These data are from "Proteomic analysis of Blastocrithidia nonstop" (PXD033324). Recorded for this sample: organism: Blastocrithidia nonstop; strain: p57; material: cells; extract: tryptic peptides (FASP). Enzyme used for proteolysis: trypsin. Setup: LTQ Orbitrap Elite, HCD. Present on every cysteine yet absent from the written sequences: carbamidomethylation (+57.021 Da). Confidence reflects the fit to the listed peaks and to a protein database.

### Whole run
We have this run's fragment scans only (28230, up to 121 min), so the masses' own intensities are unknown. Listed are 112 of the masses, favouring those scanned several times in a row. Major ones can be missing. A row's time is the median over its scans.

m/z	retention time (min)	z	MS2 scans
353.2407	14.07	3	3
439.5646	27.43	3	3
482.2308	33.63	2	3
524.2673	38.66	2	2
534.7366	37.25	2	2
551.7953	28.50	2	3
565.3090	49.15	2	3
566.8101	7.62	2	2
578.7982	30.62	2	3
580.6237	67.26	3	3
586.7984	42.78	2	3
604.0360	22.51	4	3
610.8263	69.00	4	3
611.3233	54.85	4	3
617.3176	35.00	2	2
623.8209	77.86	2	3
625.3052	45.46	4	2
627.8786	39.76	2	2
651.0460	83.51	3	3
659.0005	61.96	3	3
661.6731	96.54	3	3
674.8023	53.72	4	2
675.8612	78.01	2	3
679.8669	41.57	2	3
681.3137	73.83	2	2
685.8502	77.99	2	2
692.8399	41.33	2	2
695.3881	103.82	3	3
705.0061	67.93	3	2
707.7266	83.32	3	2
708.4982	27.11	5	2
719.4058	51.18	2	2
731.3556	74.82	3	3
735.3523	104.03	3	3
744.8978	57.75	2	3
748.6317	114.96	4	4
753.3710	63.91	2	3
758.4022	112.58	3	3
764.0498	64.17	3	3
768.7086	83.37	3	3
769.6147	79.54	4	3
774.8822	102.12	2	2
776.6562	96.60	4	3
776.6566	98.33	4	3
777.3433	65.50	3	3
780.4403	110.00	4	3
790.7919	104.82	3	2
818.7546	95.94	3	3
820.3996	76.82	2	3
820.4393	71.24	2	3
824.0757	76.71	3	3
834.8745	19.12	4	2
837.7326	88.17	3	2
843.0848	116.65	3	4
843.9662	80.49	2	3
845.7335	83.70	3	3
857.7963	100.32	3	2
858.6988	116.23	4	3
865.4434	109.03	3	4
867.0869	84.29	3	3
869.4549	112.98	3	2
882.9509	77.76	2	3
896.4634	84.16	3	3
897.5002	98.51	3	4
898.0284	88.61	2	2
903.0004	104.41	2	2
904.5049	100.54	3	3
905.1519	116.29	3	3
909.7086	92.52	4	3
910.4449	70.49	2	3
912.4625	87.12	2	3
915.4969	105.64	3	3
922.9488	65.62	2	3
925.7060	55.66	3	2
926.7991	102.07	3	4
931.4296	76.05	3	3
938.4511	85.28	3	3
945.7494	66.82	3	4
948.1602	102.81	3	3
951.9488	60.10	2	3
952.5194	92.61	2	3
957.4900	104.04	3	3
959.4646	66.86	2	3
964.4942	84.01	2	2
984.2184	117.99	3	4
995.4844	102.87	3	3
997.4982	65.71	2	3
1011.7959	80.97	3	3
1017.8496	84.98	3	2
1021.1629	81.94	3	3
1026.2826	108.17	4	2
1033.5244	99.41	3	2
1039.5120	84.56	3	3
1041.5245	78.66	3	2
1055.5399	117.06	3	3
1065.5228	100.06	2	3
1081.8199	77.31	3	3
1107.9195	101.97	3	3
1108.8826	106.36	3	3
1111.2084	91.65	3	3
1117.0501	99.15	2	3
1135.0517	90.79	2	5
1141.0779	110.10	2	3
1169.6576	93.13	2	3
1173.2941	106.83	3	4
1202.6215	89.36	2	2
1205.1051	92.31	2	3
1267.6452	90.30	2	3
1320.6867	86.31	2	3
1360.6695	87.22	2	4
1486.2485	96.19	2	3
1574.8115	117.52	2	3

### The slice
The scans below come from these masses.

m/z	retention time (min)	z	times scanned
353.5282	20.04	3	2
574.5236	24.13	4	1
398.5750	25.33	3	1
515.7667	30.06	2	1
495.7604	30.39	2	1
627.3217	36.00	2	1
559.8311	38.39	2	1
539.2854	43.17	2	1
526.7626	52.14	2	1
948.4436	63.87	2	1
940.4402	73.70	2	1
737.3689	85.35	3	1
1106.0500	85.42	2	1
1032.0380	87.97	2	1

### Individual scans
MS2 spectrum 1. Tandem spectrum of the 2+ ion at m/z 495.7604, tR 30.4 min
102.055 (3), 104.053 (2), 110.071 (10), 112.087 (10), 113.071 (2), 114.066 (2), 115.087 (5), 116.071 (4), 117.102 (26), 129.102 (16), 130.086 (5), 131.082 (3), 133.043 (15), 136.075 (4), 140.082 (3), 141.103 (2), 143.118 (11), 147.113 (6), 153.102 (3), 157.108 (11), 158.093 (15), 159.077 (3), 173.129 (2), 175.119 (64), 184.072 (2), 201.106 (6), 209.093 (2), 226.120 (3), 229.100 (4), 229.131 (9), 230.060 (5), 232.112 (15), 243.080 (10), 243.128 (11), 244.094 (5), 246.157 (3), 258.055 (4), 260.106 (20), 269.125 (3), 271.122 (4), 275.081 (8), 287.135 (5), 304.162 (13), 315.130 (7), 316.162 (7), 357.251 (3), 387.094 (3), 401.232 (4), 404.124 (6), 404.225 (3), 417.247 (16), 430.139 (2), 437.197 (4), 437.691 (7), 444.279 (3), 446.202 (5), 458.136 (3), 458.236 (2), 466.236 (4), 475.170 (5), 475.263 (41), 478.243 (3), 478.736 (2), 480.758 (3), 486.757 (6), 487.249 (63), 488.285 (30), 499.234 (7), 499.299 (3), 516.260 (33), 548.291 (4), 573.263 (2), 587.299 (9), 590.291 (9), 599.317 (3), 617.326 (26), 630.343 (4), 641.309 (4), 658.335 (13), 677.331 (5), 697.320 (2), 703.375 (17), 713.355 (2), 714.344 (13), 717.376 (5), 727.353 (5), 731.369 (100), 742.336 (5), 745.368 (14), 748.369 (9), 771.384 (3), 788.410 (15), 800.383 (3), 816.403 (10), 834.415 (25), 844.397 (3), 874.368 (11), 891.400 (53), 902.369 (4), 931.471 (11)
Proposed sequence: RMLDAASAR
Match confidence: 99%
What each peak is: 175.12 -> y1+, 487.25 -> precursor-NH3++, 475.26 -> y5+, 516.26 -> b4+, 834.42 -> y8+, 703.38 -> y7+, 158.09 -> y1-NH3+, 788.41 -> a8+, 745.37 -> b7+, 658.34 -> b6+, 157.11 -> y1-H2O+, 112.09 -> Imm-R-NH3, 816.40 -> b8+, 229.13 -> y2-NH3+, 587.30 -> b5+, 590.29 -> y6+, 499.23 -> b4-NH3+, 316.16 -> y3-NH3+, 486.76 -> precursor-H2O++, 717.38 -> a7+, 727.35 -> b7-H2O+, 287.14 -> y6-NH3++, 401.23 -> b3+, 271.12 -> b2-NH3+, 630.34 -> a6+, 641.31 -> b6-NH3+, 404.23 -> y4+, 246.16 -> y2+, 104.05 -> Imm-M, 573.26 -> y6-NH3+, 458.24 -> y5-NH3+

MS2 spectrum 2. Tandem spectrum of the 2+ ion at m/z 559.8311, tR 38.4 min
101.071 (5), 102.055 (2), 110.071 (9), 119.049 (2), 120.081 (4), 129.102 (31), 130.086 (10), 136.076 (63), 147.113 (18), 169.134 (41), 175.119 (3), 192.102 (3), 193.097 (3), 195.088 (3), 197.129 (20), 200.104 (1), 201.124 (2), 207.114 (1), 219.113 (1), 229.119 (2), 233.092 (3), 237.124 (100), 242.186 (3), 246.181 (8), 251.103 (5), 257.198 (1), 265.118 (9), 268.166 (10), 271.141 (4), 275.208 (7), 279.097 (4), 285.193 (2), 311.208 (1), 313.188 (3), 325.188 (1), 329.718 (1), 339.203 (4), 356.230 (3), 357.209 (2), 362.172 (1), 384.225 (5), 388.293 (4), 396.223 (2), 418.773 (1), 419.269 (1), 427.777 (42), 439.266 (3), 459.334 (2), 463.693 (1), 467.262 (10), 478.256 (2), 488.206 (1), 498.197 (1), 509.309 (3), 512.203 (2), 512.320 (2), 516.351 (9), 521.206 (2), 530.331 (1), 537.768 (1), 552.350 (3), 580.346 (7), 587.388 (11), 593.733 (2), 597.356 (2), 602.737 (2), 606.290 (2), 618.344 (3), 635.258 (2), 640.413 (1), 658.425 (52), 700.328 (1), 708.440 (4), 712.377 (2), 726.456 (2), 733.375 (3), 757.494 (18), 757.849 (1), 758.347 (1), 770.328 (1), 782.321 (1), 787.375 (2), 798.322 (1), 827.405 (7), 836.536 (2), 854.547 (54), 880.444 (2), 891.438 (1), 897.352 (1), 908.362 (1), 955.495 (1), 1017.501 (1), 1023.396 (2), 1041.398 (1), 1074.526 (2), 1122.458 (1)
Proposed sequence: TYPVAAGALKK
Match confidence: 99%
What each peak is: 237.12 -> a2+, 136.08 -> Imm-Y, 854.55 -> y9+, 658.43 -> y7+, 427.78 -> y9++, 169.13 -> int PV-CO, 129.10 -> y1-H2O+, 197.13 -> int PV, 757.49 -> y8+, 147.11 -> y1+, 587.39 -> y6+, 467.26 -> int PVAAGA, 130.09 -> y1-NH3+, 268.17 -> int PVA, 265.12 -> b2+, 516.35 -> y5+, 275.21 -> y2+, 271.14 -> int AAGA, 339.20 -> int PVAA, 388.29 -> y3+, 509.31 -> y10++, 242.19 -> int LK, 313.19 -> int AGAL, 396.22 -> int PVAAG, 459.33 -> y4+, 200.10 -> int AAG, 257.20 -> y2-H2O+, 329.72 -> y7++, 362.17 -> b3+

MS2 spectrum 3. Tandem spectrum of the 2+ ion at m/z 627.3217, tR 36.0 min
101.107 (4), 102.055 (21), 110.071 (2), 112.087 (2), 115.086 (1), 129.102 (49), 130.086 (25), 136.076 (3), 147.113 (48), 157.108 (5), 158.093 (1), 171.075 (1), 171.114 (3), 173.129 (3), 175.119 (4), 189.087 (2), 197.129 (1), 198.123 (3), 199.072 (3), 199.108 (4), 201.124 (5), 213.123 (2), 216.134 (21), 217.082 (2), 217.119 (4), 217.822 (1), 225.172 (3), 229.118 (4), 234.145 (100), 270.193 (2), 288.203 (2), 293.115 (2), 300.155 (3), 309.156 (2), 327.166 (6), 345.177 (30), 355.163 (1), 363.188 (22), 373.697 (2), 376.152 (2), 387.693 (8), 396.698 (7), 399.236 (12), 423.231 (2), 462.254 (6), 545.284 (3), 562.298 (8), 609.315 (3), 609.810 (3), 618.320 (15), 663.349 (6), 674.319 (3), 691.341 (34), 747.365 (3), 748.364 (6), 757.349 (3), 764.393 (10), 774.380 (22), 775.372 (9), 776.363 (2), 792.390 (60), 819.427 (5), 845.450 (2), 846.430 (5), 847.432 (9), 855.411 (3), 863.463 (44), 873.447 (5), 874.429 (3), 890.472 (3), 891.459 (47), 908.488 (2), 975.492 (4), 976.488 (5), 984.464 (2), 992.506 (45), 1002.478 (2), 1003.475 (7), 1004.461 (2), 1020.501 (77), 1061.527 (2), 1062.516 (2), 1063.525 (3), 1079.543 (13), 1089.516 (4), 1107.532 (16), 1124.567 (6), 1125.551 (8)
Proposed sequence: RLEYETVESK
Match confidence: 99%
What each peak is: 234.15 -> y2+, 1020.50 -> b8+, 792.39 -> b6+, 129.10 -> y1-H2O+, 147.11 -> y1+, 891.46 -> b7+, 992.51 -> a8+, 863.46 -> a7+, 691.34 -> b5+, 345.18 -> y3-H2O+, 130.09 -> y1-NH3+, 363.19 -> y3+, 774.38 -> b6-H2O+, 102.06 -> Imm-E, 216.13 -> y2-H2O+, 1107.53 -> b9+, 618.32 -> precursor-H2O++, 1079.54 -> a9+, 399.24 -> b3+, 764.39 -> a6+, 387.69 -> b6-H2O++, 562.30 -> b4+, 1003.48 -> b8-NH3+, 396.70 -> b6++, 663.35 -> a5+, 462.25 -> y4+, 873.45 -> b7-H2O+, 201.12 -> int TV, 217.12 -> y2-NH3+, 229.12 -> int VE, 1089.52 -> b9-H2O+, 101.11 -> Imm-K, 874.43 -> b7-NH3+, 173.13 -> int TV-CO, 674.32 -> b5-NH3+, 136.08 -> Imm-Y, 199.07 -> int ES-H2O, 855.41 -> y7+, 217.08 -> int ES, 270.19 -> b2+, 112.09 -> Imm-R-NH3, 189.09 -> int ES-CO, 293.12 -> int EY

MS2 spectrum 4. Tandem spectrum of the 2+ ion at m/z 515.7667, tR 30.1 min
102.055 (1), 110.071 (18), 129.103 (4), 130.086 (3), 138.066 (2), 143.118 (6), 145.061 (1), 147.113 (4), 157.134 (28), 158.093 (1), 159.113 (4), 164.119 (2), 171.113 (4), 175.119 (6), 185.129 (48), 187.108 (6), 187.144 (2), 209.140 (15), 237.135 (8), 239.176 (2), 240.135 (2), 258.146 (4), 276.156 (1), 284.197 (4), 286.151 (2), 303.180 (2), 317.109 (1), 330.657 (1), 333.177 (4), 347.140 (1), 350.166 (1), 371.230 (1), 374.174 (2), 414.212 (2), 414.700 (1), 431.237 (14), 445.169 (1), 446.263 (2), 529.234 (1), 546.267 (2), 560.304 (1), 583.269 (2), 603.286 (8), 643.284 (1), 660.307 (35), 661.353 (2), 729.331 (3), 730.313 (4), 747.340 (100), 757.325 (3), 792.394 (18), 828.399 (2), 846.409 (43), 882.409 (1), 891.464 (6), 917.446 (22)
Proposed sequence: LAVSGGDQQR
Match confidence: 99%
What each peak is: 747.34 -> y7+, 185.13 -> b2+, 846.41 -> y8+, 660.31 -> y6+, 157.13 -> a2+, 917.45 -> y9+, 431.24 -> y3+, 603.29 -> y5+, 187.11 -> int VS, 175.12 -> y1+, 143.12 -> int AV-CO, 730.31 -> y7-NH3+, 159.11 -> int VS-CO, 284.20 -> b3+, 258.15 -> int AVS, 171.11 -> int AV, 729.33 -> y7-H2O+, 303.18 -> y2+, 414.21 -> y3-NH3+, 828.40 -> y8-H2O+, 374.17 -> y7++, 286.15 -> y2-NH3+, 240.14 -> int AVS-H2O, 546.27 -> y4+, 371.23 -> b4+, 414.70 -> y8-H2O++, 317.11 -> int SGGD, 158.09 -> y1-NH3+, 643.28 -> y6-NH3+, 330.66 -> y6++, 529.23 -> y4-NH3+, 145.06 -> int SG
Probable co-eluting peptide: HVMTNLGEK, charge 2, m/z 514.76; its peaks: 147.11 -> y1+, 237.14 -> b2+, 276.16 -> y2+, 333.18 -> y3+, 446.26 -> y4+, 560.30 -> y5+, 583.27 -> b5+, 661.35 -> y6+, 792.39 -> y7+, 891.46 -> y8+

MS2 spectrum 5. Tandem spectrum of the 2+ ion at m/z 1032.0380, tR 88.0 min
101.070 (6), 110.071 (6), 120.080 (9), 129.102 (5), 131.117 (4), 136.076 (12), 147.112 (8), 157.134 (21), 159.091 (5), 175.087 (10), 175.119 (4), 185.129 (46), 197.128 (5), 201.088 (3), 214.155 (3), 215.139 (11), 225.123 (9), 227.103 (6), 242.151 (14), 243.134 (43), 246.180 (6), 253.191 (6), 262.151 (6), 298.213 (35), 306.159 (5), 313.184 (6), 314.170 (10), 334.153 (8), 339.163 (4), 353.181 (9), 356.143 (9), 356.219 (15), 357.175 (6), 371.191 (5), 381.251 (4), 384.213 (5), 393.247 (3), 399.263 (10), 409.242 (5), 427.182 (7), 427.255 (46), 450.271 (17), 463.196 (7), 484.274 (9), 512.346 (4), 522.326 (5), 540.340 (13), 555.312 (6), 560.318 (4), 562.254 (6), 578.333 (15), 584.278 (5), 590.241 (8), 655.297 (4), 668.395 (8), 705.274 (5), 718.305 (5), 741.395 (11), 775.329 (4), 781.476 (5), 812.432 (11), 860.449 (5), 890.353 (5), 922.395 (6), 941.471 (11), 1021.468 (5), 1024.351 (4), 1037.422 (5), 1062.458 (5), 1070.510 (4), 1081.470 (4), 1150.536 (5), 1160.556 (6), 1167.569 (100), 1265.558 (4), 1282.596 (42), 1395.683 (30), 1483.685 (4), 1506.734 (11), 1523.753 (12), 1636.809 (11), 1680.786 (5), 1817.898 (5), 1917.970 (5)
Proposed sequence: AILELQLDPEEAYQGFVK
Match confidence: 99%
What each peak is: 1167.57 -> y10+, 185.13 -> b2+, 427.26 -> b4+, 243.13 -> int LE, 1282.60 -> y11+, 298.21 -> b3+, 1395.68 -> y12+, 157.13 -> a2+, 450.27 -> y4+, 356.22 -> int ILE, 578.33 -> y5+, 242.15 -> int LQ, 540.34 -> b5+, 136.08 -> Imm-Y, 1523.75 -> y13+, 741.40 -> y6+, 812.43 -> y7+, 941.47 -> y8+, 215.14 -> int LE-CO, 1636.81 -> y14+, 1506.73 -> y13-NH3+, 399.26 -> a4+, 120.08 -> Imm-F, 484.27 -> int LELQ, 225.12 -> int LE-H2O, 353.18 -> int ELQ-H2O, 356.14 -> int PEE, 668.40 -> b6+, 147.11 -> y1+, 427.18 -> int PEEA, 246.18 -> y2+, 101.07 -> Imm-Q, 227.10 -> int PE, 357.18 -> int QLD, 129.10 -> y1-H2O+, 371.19 -> int ELQ, 781.48 -> b7+, 1150.54 -> y10-NH3+, 584.28 -> y10++, 409.24 -> b4-H2O+, 1817.90 -> b16+, 718.31 -> int PEEAYQ, 522.33 -> b5-H2O+, 1265.56 -> y11-NH3+, 1070.51 -> y9+, 512.35 -> a5+, 201.09 -> int EA, 393.25 -> y3+, 214.16 -> int LQ-CO

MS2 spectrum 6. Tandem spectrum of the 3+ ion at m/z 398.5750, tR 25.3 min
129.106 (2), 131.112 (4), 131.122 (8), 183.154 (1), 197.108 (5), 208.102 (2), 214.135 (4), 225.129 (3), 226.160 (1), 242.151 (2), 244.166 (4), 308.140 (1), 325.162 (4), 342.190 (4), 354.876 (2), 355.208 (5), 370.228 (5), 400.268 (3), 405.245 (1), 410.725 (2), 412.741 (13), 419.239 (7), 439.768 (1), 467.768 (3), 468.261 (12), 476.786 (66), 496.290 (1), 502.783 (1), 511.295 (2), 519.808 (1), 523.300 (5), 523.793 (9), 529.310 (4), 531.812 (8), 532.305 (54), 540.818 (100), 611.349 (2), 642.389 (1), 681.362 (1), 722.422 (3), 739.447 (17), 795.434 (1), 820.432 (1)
Proposed sequence: LQGRPIERPK
Match confidence: 98%
What each peak is: 540.82 -> y9++, 476.79 -> y8++, 532.31 -> y9-NH3++, 739.45 -> y6+, 531.81 -> y9-H2O++, 370.23 -> y6++, 342.19 -> int QGR, 244.17 -> y2+, 529.31 -> y4+, 722.42 -> y6-NH3+, 400.27 -> y3+, 511.30 -> y4-H2O+, 242.15 -> b2+, 439.77 -> y7-NH3++, 496.29 -> int RPIE, 642.39 -> y5+

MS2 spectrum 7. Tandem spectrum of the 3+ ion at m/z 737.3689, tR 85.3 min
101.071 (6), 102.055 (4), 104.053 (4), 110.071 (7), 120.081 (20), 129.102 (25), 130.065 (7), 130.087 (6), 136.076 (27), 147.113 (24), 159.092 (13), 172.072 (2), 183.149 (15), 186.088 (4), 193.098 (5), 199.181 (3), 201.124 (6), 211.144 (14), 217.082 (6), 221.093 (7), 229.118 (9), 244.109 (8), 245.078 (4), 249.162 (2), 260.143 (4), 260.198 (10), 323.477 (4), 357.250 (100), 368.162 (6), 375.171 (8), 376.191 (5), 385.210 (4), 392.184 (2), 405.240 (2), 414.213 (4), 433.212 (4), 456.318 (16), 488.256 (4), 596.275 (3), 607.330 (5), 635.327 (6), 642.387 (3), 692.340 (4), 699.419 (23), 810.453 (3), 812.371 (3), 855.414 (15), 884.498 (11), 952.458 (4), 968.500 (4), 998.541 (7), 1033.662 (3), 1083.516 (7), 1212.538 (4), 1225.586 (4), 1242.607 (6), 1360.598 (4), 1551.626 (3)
Proposed sequence: MKDLFGYLDENGQGWVPLK
Match confidence: 99%
What each peak is: 357.25 -> y3+, 136.08 -> Imm-Y, 129.10 -> y1-H2O+, 147.11 -> y1+, 699.42 -> y6+, 120.08 -> Imm-F, 456.32 -> y4+, 183.15 -> int PL-CO, 855.41 -> b7+, 211.14 -> int PL, 159.09 -> Imm-W, 884.50 -> y8+, 260.20 -> y2+, 229.12 -> int DL, 375.17 -> b3+, 244.11 -> int GW, 1083.52 -> b9+, 998.54 -> y9+, 221.09 -> int GY, 217.08 -> int DE-CO, 368.16 -> int FGY, 201.12 -> int DL-CO, 130.09 -> y1-NH3+, 101.07 -> Imm-Q, 635.33 -> b5+, 1242.61 -> y11+, 193.10 -> int GY-CO, 607.33 -> a5+, 102.06 -> Imm-E, 692.34 -> b6+, 1212.54 -> b10+, 488.26 -> b4+, 968.50 -> b8+, 186.09 -> int GQ, 1225.59 -> y11-NH3+, 245.08 -> int DE, 260.14 -> b2+, 104.05 -> Imm-M, 642.39 -> y5+, 810.45 -> y7-NH3+, 392.18 -> int YLD, 172.07 -> int NG

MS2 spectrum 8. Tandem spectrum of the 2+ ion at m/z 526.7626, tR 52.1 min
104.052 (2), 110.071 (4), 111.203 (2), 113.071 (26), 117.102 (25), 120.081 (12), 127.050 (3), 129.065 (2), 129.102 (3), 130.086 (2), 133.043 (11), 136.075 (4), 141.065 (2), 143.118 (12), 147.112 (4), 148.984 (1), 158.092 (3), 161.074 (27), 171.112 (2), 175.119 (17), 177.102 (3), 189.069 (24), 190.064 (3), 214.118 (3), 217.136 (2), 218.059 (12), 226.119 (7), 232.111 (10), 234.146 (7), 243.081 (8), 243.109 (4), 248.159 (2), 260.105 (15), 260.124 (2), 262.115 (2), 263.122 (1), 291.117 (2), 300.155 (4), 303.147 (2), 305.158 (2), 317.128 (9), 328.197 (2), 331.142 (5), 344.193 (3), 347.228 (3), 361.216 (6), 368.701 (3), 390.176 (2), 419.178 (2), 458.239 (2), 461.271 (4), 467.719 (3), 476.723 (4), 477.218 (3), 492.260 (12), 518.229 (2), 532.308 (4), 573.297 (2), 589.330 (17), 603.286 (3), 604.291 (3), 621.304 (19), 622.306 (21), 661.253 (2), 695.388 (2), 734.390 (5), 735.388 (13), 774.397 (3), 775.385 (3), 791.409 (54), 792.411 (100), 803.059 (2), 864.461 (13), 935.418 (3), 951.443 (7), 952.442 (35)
Proposed sequence: GMAGFGANISK
Match confidence: 50%
Next best: GMAGFGANLSK (50%)
I/L variants: identical fragment masses.
What each peak is for the leading candidate: 161.07 -> a2+, 189.07 -> b2+, 589.33 -> y6+, 260.11 -> b3+, 864.46 -> y9+, 120.08 -> Imm-F, 232.11 -> a3+, 317.13 -> b4+, 234.15 -> y2+, 532.31 -> y5+, 461.27 -> y4+, 147.11 -> y1+, 243.11 -> int GAN, 129.10 -> y1-H2O+, 347.23 -> y3+, 368.70 -> y7++, 130.09 -> y1-NH3+, 104.05 -> Imm-M, 390.18 -> int FGAN
Probable co-eluting peptide: VCGLEMSVR, charge 2, m/z 525.76; its peaks: 175.12 -> y1+, 361.22 -> y3+, 492.26 -> y4+, 621.30 -> y5+, 734.39 -> y6+, 791.41 -> y7+, 951.44 -> y8+

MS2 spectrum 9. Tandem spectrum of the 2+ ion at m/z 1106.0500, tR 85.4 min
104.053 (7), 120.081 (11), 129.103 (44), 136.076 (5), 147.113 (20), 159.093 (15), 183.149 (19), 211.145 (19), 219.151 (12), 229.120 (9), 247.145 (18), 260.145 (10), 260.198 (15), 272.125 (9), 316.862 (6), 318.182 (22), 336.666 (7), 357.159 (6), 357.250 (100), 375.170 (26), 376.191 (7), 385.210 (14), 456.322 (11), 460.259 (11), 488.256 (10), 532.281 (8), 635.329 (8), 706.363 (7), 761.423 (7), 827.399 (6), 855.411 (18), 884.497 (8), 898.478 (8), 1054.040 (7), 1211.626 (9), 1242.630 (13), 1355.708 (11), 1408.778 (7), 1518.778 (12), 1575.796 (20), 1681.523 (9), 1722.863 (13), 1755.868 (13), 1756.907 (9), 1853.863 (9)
Proposed sequence: MKDLFGYLDENGQGWVPLK via the M+1 peak
Match confidence: 99%
What each peak is: 357.25 -> y3+, 129.10 -> y1-H2O+, 375.17 -> b3+, 318.18 -> int LFG, 1575.80 -> y14+, 147.11 -> y1+, 211.15 -> int PL, 183.15 -> int PL-CO, 855.41 -> b7+, 159.09 -> Imm-W, 260.20 -> y2+, 1242.63 -> y11+, 1722.86 -> y15+, 1518.78 -> y13+, 1355.71 -> y12+, 120.08 -> Imm-F, 460.26 -> a4+, 456.32 -> y4+, 260.15 -> b2+, 488.26 -> b4+, 229.12 -> int DL, 1853.86 -> b16+, 635.33 -> b5+, 884.50 -> y8+, 104.05 -> Imm-M, 376.19 -> int DLF, 357.16 -> b3-H2O+, 136.08 -> Imm-Y

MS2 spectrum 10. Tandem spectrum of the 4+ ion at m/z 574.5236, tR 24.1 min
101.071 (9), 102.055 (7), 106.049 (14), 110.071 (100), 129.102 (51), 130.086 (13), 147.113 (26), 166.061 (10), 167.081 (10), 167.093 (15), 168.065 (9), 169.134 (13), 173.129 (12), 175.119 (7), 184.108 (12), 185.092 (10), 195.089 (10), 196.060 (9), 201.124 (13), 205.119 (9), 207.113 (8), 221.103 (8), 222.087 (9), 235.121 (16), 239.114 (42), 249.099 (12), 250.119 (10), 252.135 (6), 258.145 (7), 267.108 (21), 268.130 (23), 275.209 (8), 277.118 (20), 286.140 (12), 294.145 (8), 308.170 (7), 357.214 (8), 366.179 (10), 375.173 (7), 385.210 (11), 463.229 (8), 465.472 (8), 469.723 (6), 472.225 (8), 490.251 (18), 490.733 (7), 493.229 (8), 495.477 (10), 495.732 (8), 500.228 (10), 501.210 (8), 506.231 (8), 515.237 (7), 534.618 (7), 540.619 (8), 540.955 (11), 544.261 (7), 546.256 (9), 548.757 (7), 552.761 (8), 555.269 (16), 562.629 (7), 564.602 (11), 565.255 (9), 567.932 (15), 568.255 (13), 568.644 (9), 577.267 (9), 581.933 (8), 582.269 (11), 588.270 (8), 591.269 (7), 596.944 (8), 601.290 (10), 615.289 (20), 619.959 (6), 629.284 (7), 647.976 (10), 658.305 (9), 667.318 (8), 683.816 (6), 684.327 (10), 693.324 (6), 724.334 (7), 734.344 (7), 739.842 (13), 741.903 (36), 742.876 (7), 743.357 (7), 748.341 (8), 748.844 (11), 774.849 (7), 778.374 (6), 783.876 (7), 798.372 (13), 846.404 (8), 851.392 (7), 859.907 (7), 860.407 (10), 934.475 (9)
Proposed sequence: NPVEHPHGGGNHQHIGHPSTVS
Match confidence: 85%
Next best: something unlisted (15%)
What each peak is: 110.07 -> Imm-H, 490.25 -> y5+, 106.05 -> y1+, 184.11 -> a2+, 860.41 -> y17++ isotope, 500.23 -> b14+++, 684.33 -> y7+, 205.12 -> y2+, 577.27 -> b5+, 934.48 -> y9+, 101.07 -> Imm-Q, 294.15 -> b3-NH3+, 102.06 -> Imm-E, 734.34 -> y15-NH3++, 859.91 -> y17++

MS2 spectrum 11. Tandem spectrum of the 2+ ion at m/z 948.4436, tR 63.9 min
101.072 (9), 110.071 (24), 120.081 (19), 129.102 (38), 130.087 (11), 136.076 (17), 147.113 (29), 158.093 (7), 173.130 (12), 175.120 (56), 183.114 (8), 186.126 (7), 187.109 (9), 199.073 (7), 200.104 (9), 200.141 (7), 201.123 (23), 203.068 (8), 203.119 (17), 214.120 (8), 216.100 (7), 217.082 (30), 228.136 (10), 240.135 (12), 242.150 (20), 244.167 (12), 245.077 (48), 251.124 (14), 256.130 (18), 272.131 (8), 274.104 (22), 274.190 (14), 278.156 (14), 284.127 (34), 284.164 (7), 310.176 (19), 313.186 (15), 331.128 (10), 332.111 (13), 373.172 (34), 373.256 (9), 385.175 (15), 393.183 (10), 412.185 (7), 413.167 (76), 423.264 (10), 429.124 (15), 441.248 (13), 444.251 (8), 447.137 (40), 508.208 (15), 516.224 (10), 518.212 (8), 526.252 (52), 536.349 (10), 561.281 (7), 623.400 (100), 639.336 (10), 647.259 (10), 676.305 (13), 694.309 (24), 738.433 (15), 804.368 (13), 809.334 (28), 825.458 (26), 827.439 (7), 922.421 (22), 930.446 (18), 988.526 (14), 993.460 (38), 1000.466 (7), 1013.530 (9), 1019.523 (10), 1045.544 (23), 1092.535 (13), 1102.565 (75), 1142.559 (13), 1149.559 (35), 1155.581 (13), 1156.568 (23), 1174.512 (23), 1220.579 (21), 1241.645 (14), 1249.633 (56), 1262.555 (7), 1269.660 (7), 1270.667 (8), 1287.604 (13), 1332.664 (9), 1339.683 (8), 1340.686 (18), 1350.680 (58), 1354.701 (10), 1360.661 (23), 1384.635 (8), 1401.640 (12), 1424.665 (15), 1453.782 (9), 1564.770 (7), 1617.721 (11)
Proposed sequence: VTGDVGM[Oxidation]AGVAVDSVEDMK
Match confidence: 99%
What each peak is: 993.46 -> y9+, 129.10 -> y1-H2O+, 1149.56 -> y11+, 373.17 -> b4+, 147.11 -> y1+, 201.12 -> b2+, 922.42 -> y8+, 1220.58 -> y12+, 1424.67 -> y14+, 278.16 -> y2+, 804.37 -> b9+, 1092.54 -> y10+, 676.31 -> b7+, 173.13 -> a2+, 240.14 -> b3-H2O+, 130.09 -> y1-NH3+, 393.18 -> y3+, 183.11 -> b2-H2O+

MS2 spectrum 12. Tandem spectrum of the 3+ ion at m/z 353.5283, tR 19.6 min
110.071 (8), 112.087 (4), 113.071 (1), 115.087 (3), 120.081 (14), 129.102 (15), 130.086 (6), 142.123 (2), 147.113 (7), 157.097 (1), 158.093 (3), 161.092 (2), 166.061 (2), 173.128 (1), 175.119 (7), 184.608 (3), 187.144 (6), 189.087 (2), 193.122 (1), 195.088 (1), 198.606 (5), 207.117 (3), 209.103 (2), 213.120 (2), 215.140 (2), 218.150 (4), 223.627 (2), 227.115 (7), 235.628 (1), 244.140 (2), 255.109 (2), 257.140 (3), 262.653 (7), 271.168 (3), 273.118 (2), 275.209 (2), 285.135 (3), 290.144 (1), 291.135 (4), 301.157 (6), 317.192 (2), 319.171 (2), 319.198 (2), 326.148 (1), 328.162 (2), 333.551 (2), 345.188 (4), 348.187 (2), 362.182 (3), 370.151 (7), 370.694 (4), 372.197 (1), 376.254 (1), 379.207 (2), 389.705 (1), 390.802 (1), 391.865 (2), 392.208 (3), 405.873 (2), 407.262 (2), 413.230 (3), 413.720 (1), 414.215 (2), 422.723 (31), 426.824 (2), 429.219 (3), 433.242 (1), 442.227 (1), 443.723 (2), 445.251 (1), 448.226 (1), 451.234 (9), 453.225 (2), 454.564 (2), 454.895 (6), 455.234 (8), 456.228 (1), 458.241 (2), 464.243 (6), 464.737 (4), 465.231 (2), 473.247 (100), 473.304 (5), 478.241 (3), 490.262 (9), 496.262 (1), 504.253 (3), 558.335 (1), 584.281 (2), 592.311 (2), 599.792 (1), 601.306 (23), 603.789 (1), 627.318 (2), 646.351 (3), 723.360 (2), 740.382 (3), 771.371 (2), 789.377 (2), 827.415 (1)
Proposed sequence: KFHGVGNTAK
Match confidence: 95%
What each peak is: 129.10 -> y1-H2O+, 120.08 -> Imm-F, 490.26 -> y5+, 110.07 -> Imm-H, 147.11 -> y1+, 227.12 -> b4-NH3++, 130.09 -> y1-NH3+, 198.61 -> b3-NH3++, 218.15 -> y2+, 370.69 -> b7++, 362.18 -> b7-NH3++, 740.38 -> b7+, 207.12 -> b3++, 392.21 -> y8++, 646.35 -> y7+, 413.23 -> b3+, 723.36 -> b7-NH3+, 453.23 -> b4-NH3+, 319.20 -> y3+, 448.23 -> b9-NH3++, 433.24 -> y4+, 235.63 -> b4++

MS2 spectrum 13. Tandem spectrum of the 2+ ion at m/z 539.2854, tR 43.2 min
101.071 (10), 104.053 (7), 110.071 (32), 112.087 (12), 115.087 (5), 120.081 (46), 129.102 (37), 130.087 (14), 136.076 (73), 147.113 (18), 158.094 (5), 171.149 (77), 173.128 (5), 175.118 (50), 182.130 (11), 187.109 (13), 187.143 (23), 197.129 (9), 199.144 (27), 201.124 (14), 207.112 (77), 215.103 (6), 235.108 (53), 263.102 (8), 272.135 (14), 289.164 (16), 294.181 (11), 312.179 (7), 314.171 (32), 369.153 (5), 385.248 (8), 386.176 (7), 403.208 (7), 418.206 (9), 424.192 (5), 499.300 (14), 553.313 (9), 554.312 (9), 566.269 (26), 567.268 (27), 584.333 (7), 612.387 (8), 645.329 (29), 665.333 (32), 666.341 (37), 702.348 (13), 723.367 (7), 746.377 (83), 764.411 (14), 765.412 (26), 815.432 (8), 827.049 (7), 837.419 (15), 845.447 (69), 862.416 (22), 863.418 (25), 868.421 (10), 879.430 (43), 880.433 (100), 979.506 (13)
Proposed sequence: VVDVVYNNR
Match confidence: 99%
What each peak is: 171.15 -> a2+, 136.08 -> Imm-Y, 175.12 -> y1+, 879.43 -> y7+, 665.33 -> y5+, 314.17 -> b3+, 199.14 -> b2+, 566.27 -> y4+, 862.42 -> y7-NH3+, 289.16 -> y2+, 272.14 -> y2-NH3+, 764.41 -> y6+, 112.09 -> Imm-R-NH3, 386.18 -> y3-NH3+, 403.21 -> y3+, 158.09 -> y1-NH3+

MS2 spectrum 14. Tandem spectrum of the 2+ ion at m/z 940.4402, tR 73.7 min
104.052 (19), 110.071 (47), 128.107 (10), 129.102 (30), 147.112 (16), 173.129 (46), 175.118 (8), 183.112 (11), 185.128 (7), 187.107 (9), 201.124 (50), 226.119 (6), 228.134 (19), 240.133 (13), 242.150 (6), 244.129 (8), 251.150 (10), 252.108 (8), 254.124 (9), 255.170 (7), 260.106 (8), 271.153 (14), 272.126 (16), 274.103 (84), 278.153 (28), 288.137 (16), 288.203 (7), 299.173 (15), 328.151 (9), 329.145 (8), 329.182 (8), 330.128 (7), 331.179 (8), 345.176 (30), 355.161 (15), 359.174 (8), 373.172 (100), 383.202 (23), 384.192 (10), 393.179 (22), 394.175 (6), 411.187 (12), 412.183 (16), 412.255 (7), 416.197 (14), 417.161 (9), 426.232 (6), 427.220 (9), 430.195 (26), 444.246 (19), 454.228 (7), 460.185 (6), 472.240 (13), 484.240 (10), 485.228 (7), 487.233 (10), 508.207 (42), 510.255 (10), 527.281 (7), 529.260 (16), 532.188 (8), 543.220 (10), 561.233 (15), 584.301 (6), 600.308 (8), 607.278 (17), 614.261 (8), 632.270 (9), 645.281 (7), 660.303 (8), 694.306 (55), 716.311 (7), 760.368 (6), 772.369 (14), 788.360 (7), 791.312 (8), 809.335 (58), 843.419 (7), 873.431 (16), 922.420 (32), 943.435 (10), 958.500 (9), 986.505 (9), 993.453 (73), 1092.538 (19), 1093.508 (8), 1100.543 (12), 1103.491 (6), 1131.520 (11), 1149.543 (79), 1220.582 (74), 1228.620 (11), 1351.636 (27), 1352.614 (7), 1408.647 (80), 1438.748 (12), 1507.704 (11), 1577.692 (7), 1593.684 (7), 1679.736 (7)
Relative to scan 11, this peptide measures about 16.01 Da lighter. Shared peaks include that scan's b4+, y1+, y2+, y3+, y8+, y9+, y11+ and y12+. Shifted by that mass: that scan's b7+ to 660.30, b9+ to 788.36, y14+ to 1408.65.
Proposed sequence: VTGDVGMAGVAVDSVEDMK
Match confidence: 99%
What each peak is: 373.17 -> b4+, 274.10 -> int TGD, 1408.65 -> y14+, 1149.54 -> y11+, 1220.58 -> y12+, 993.45 -> y9+, 201.12 -> b2+, 173.13 -> a2+, 922.42 -> y8+, 345.18 -> a4+, 129.10 -> y1-H2O+, 278.15 -> y2+, 1351.64 -> y13+, 393.18 -> y3+, 104.05 -> Imm-M, 444.25 -> a5+, 228.13 -> int AGV, 272.13 -> int GDV, 147.11 -> y1+, 529.26 -> b6+, 288.14 -> int VGM, 299.17 -> int AGVA, 355.16 -> b4-H2O+, 472.24 -> b5+, 240.13 -> b3-H2O+, 183.11 -> b2-H2O+, 1507.70 -> y15+, 1131.52 -> y11-H2O+, 187.11 -> int SV, 359.17 -> int VGMA, 660.30 -> b7+, 329.15 -> int GDVG, 260.11 -> int GMA, 788.36 -> b9+, 454.23 -> b5-H2O+, 760.37 -> a9+

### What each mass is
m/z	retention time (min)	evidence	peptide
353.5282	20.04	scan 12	KFHGVGNTAK
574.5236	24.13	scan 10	NPVEHPHGGGNHQHIGHPSTVS
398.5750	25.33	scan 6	LQGRPIERPK
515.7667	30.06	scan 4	LAVSGGDQQR
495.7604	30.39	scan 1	RMLDAASAR
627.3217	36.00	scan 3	RLEYETVESK
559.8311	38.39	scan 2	TYPVAAGALKK
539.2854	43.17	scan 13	VVDVVYNNR
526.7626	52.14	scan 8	GMAGFGANISK (I or L uncertain)
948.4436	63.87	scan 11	VTGDVGM[Oxidation]AGVAVDSVEDMK
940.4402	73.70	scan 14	VTGDVGMAGVAVDSVEDMK
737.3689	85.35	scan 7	MKDLFGYLDENGQGWVPLK
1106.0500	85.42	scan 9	MKDLFGYLDENGQGWVPLK via the M+1 peak
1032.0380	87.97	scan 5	AILELQLDPEEAYQGFVK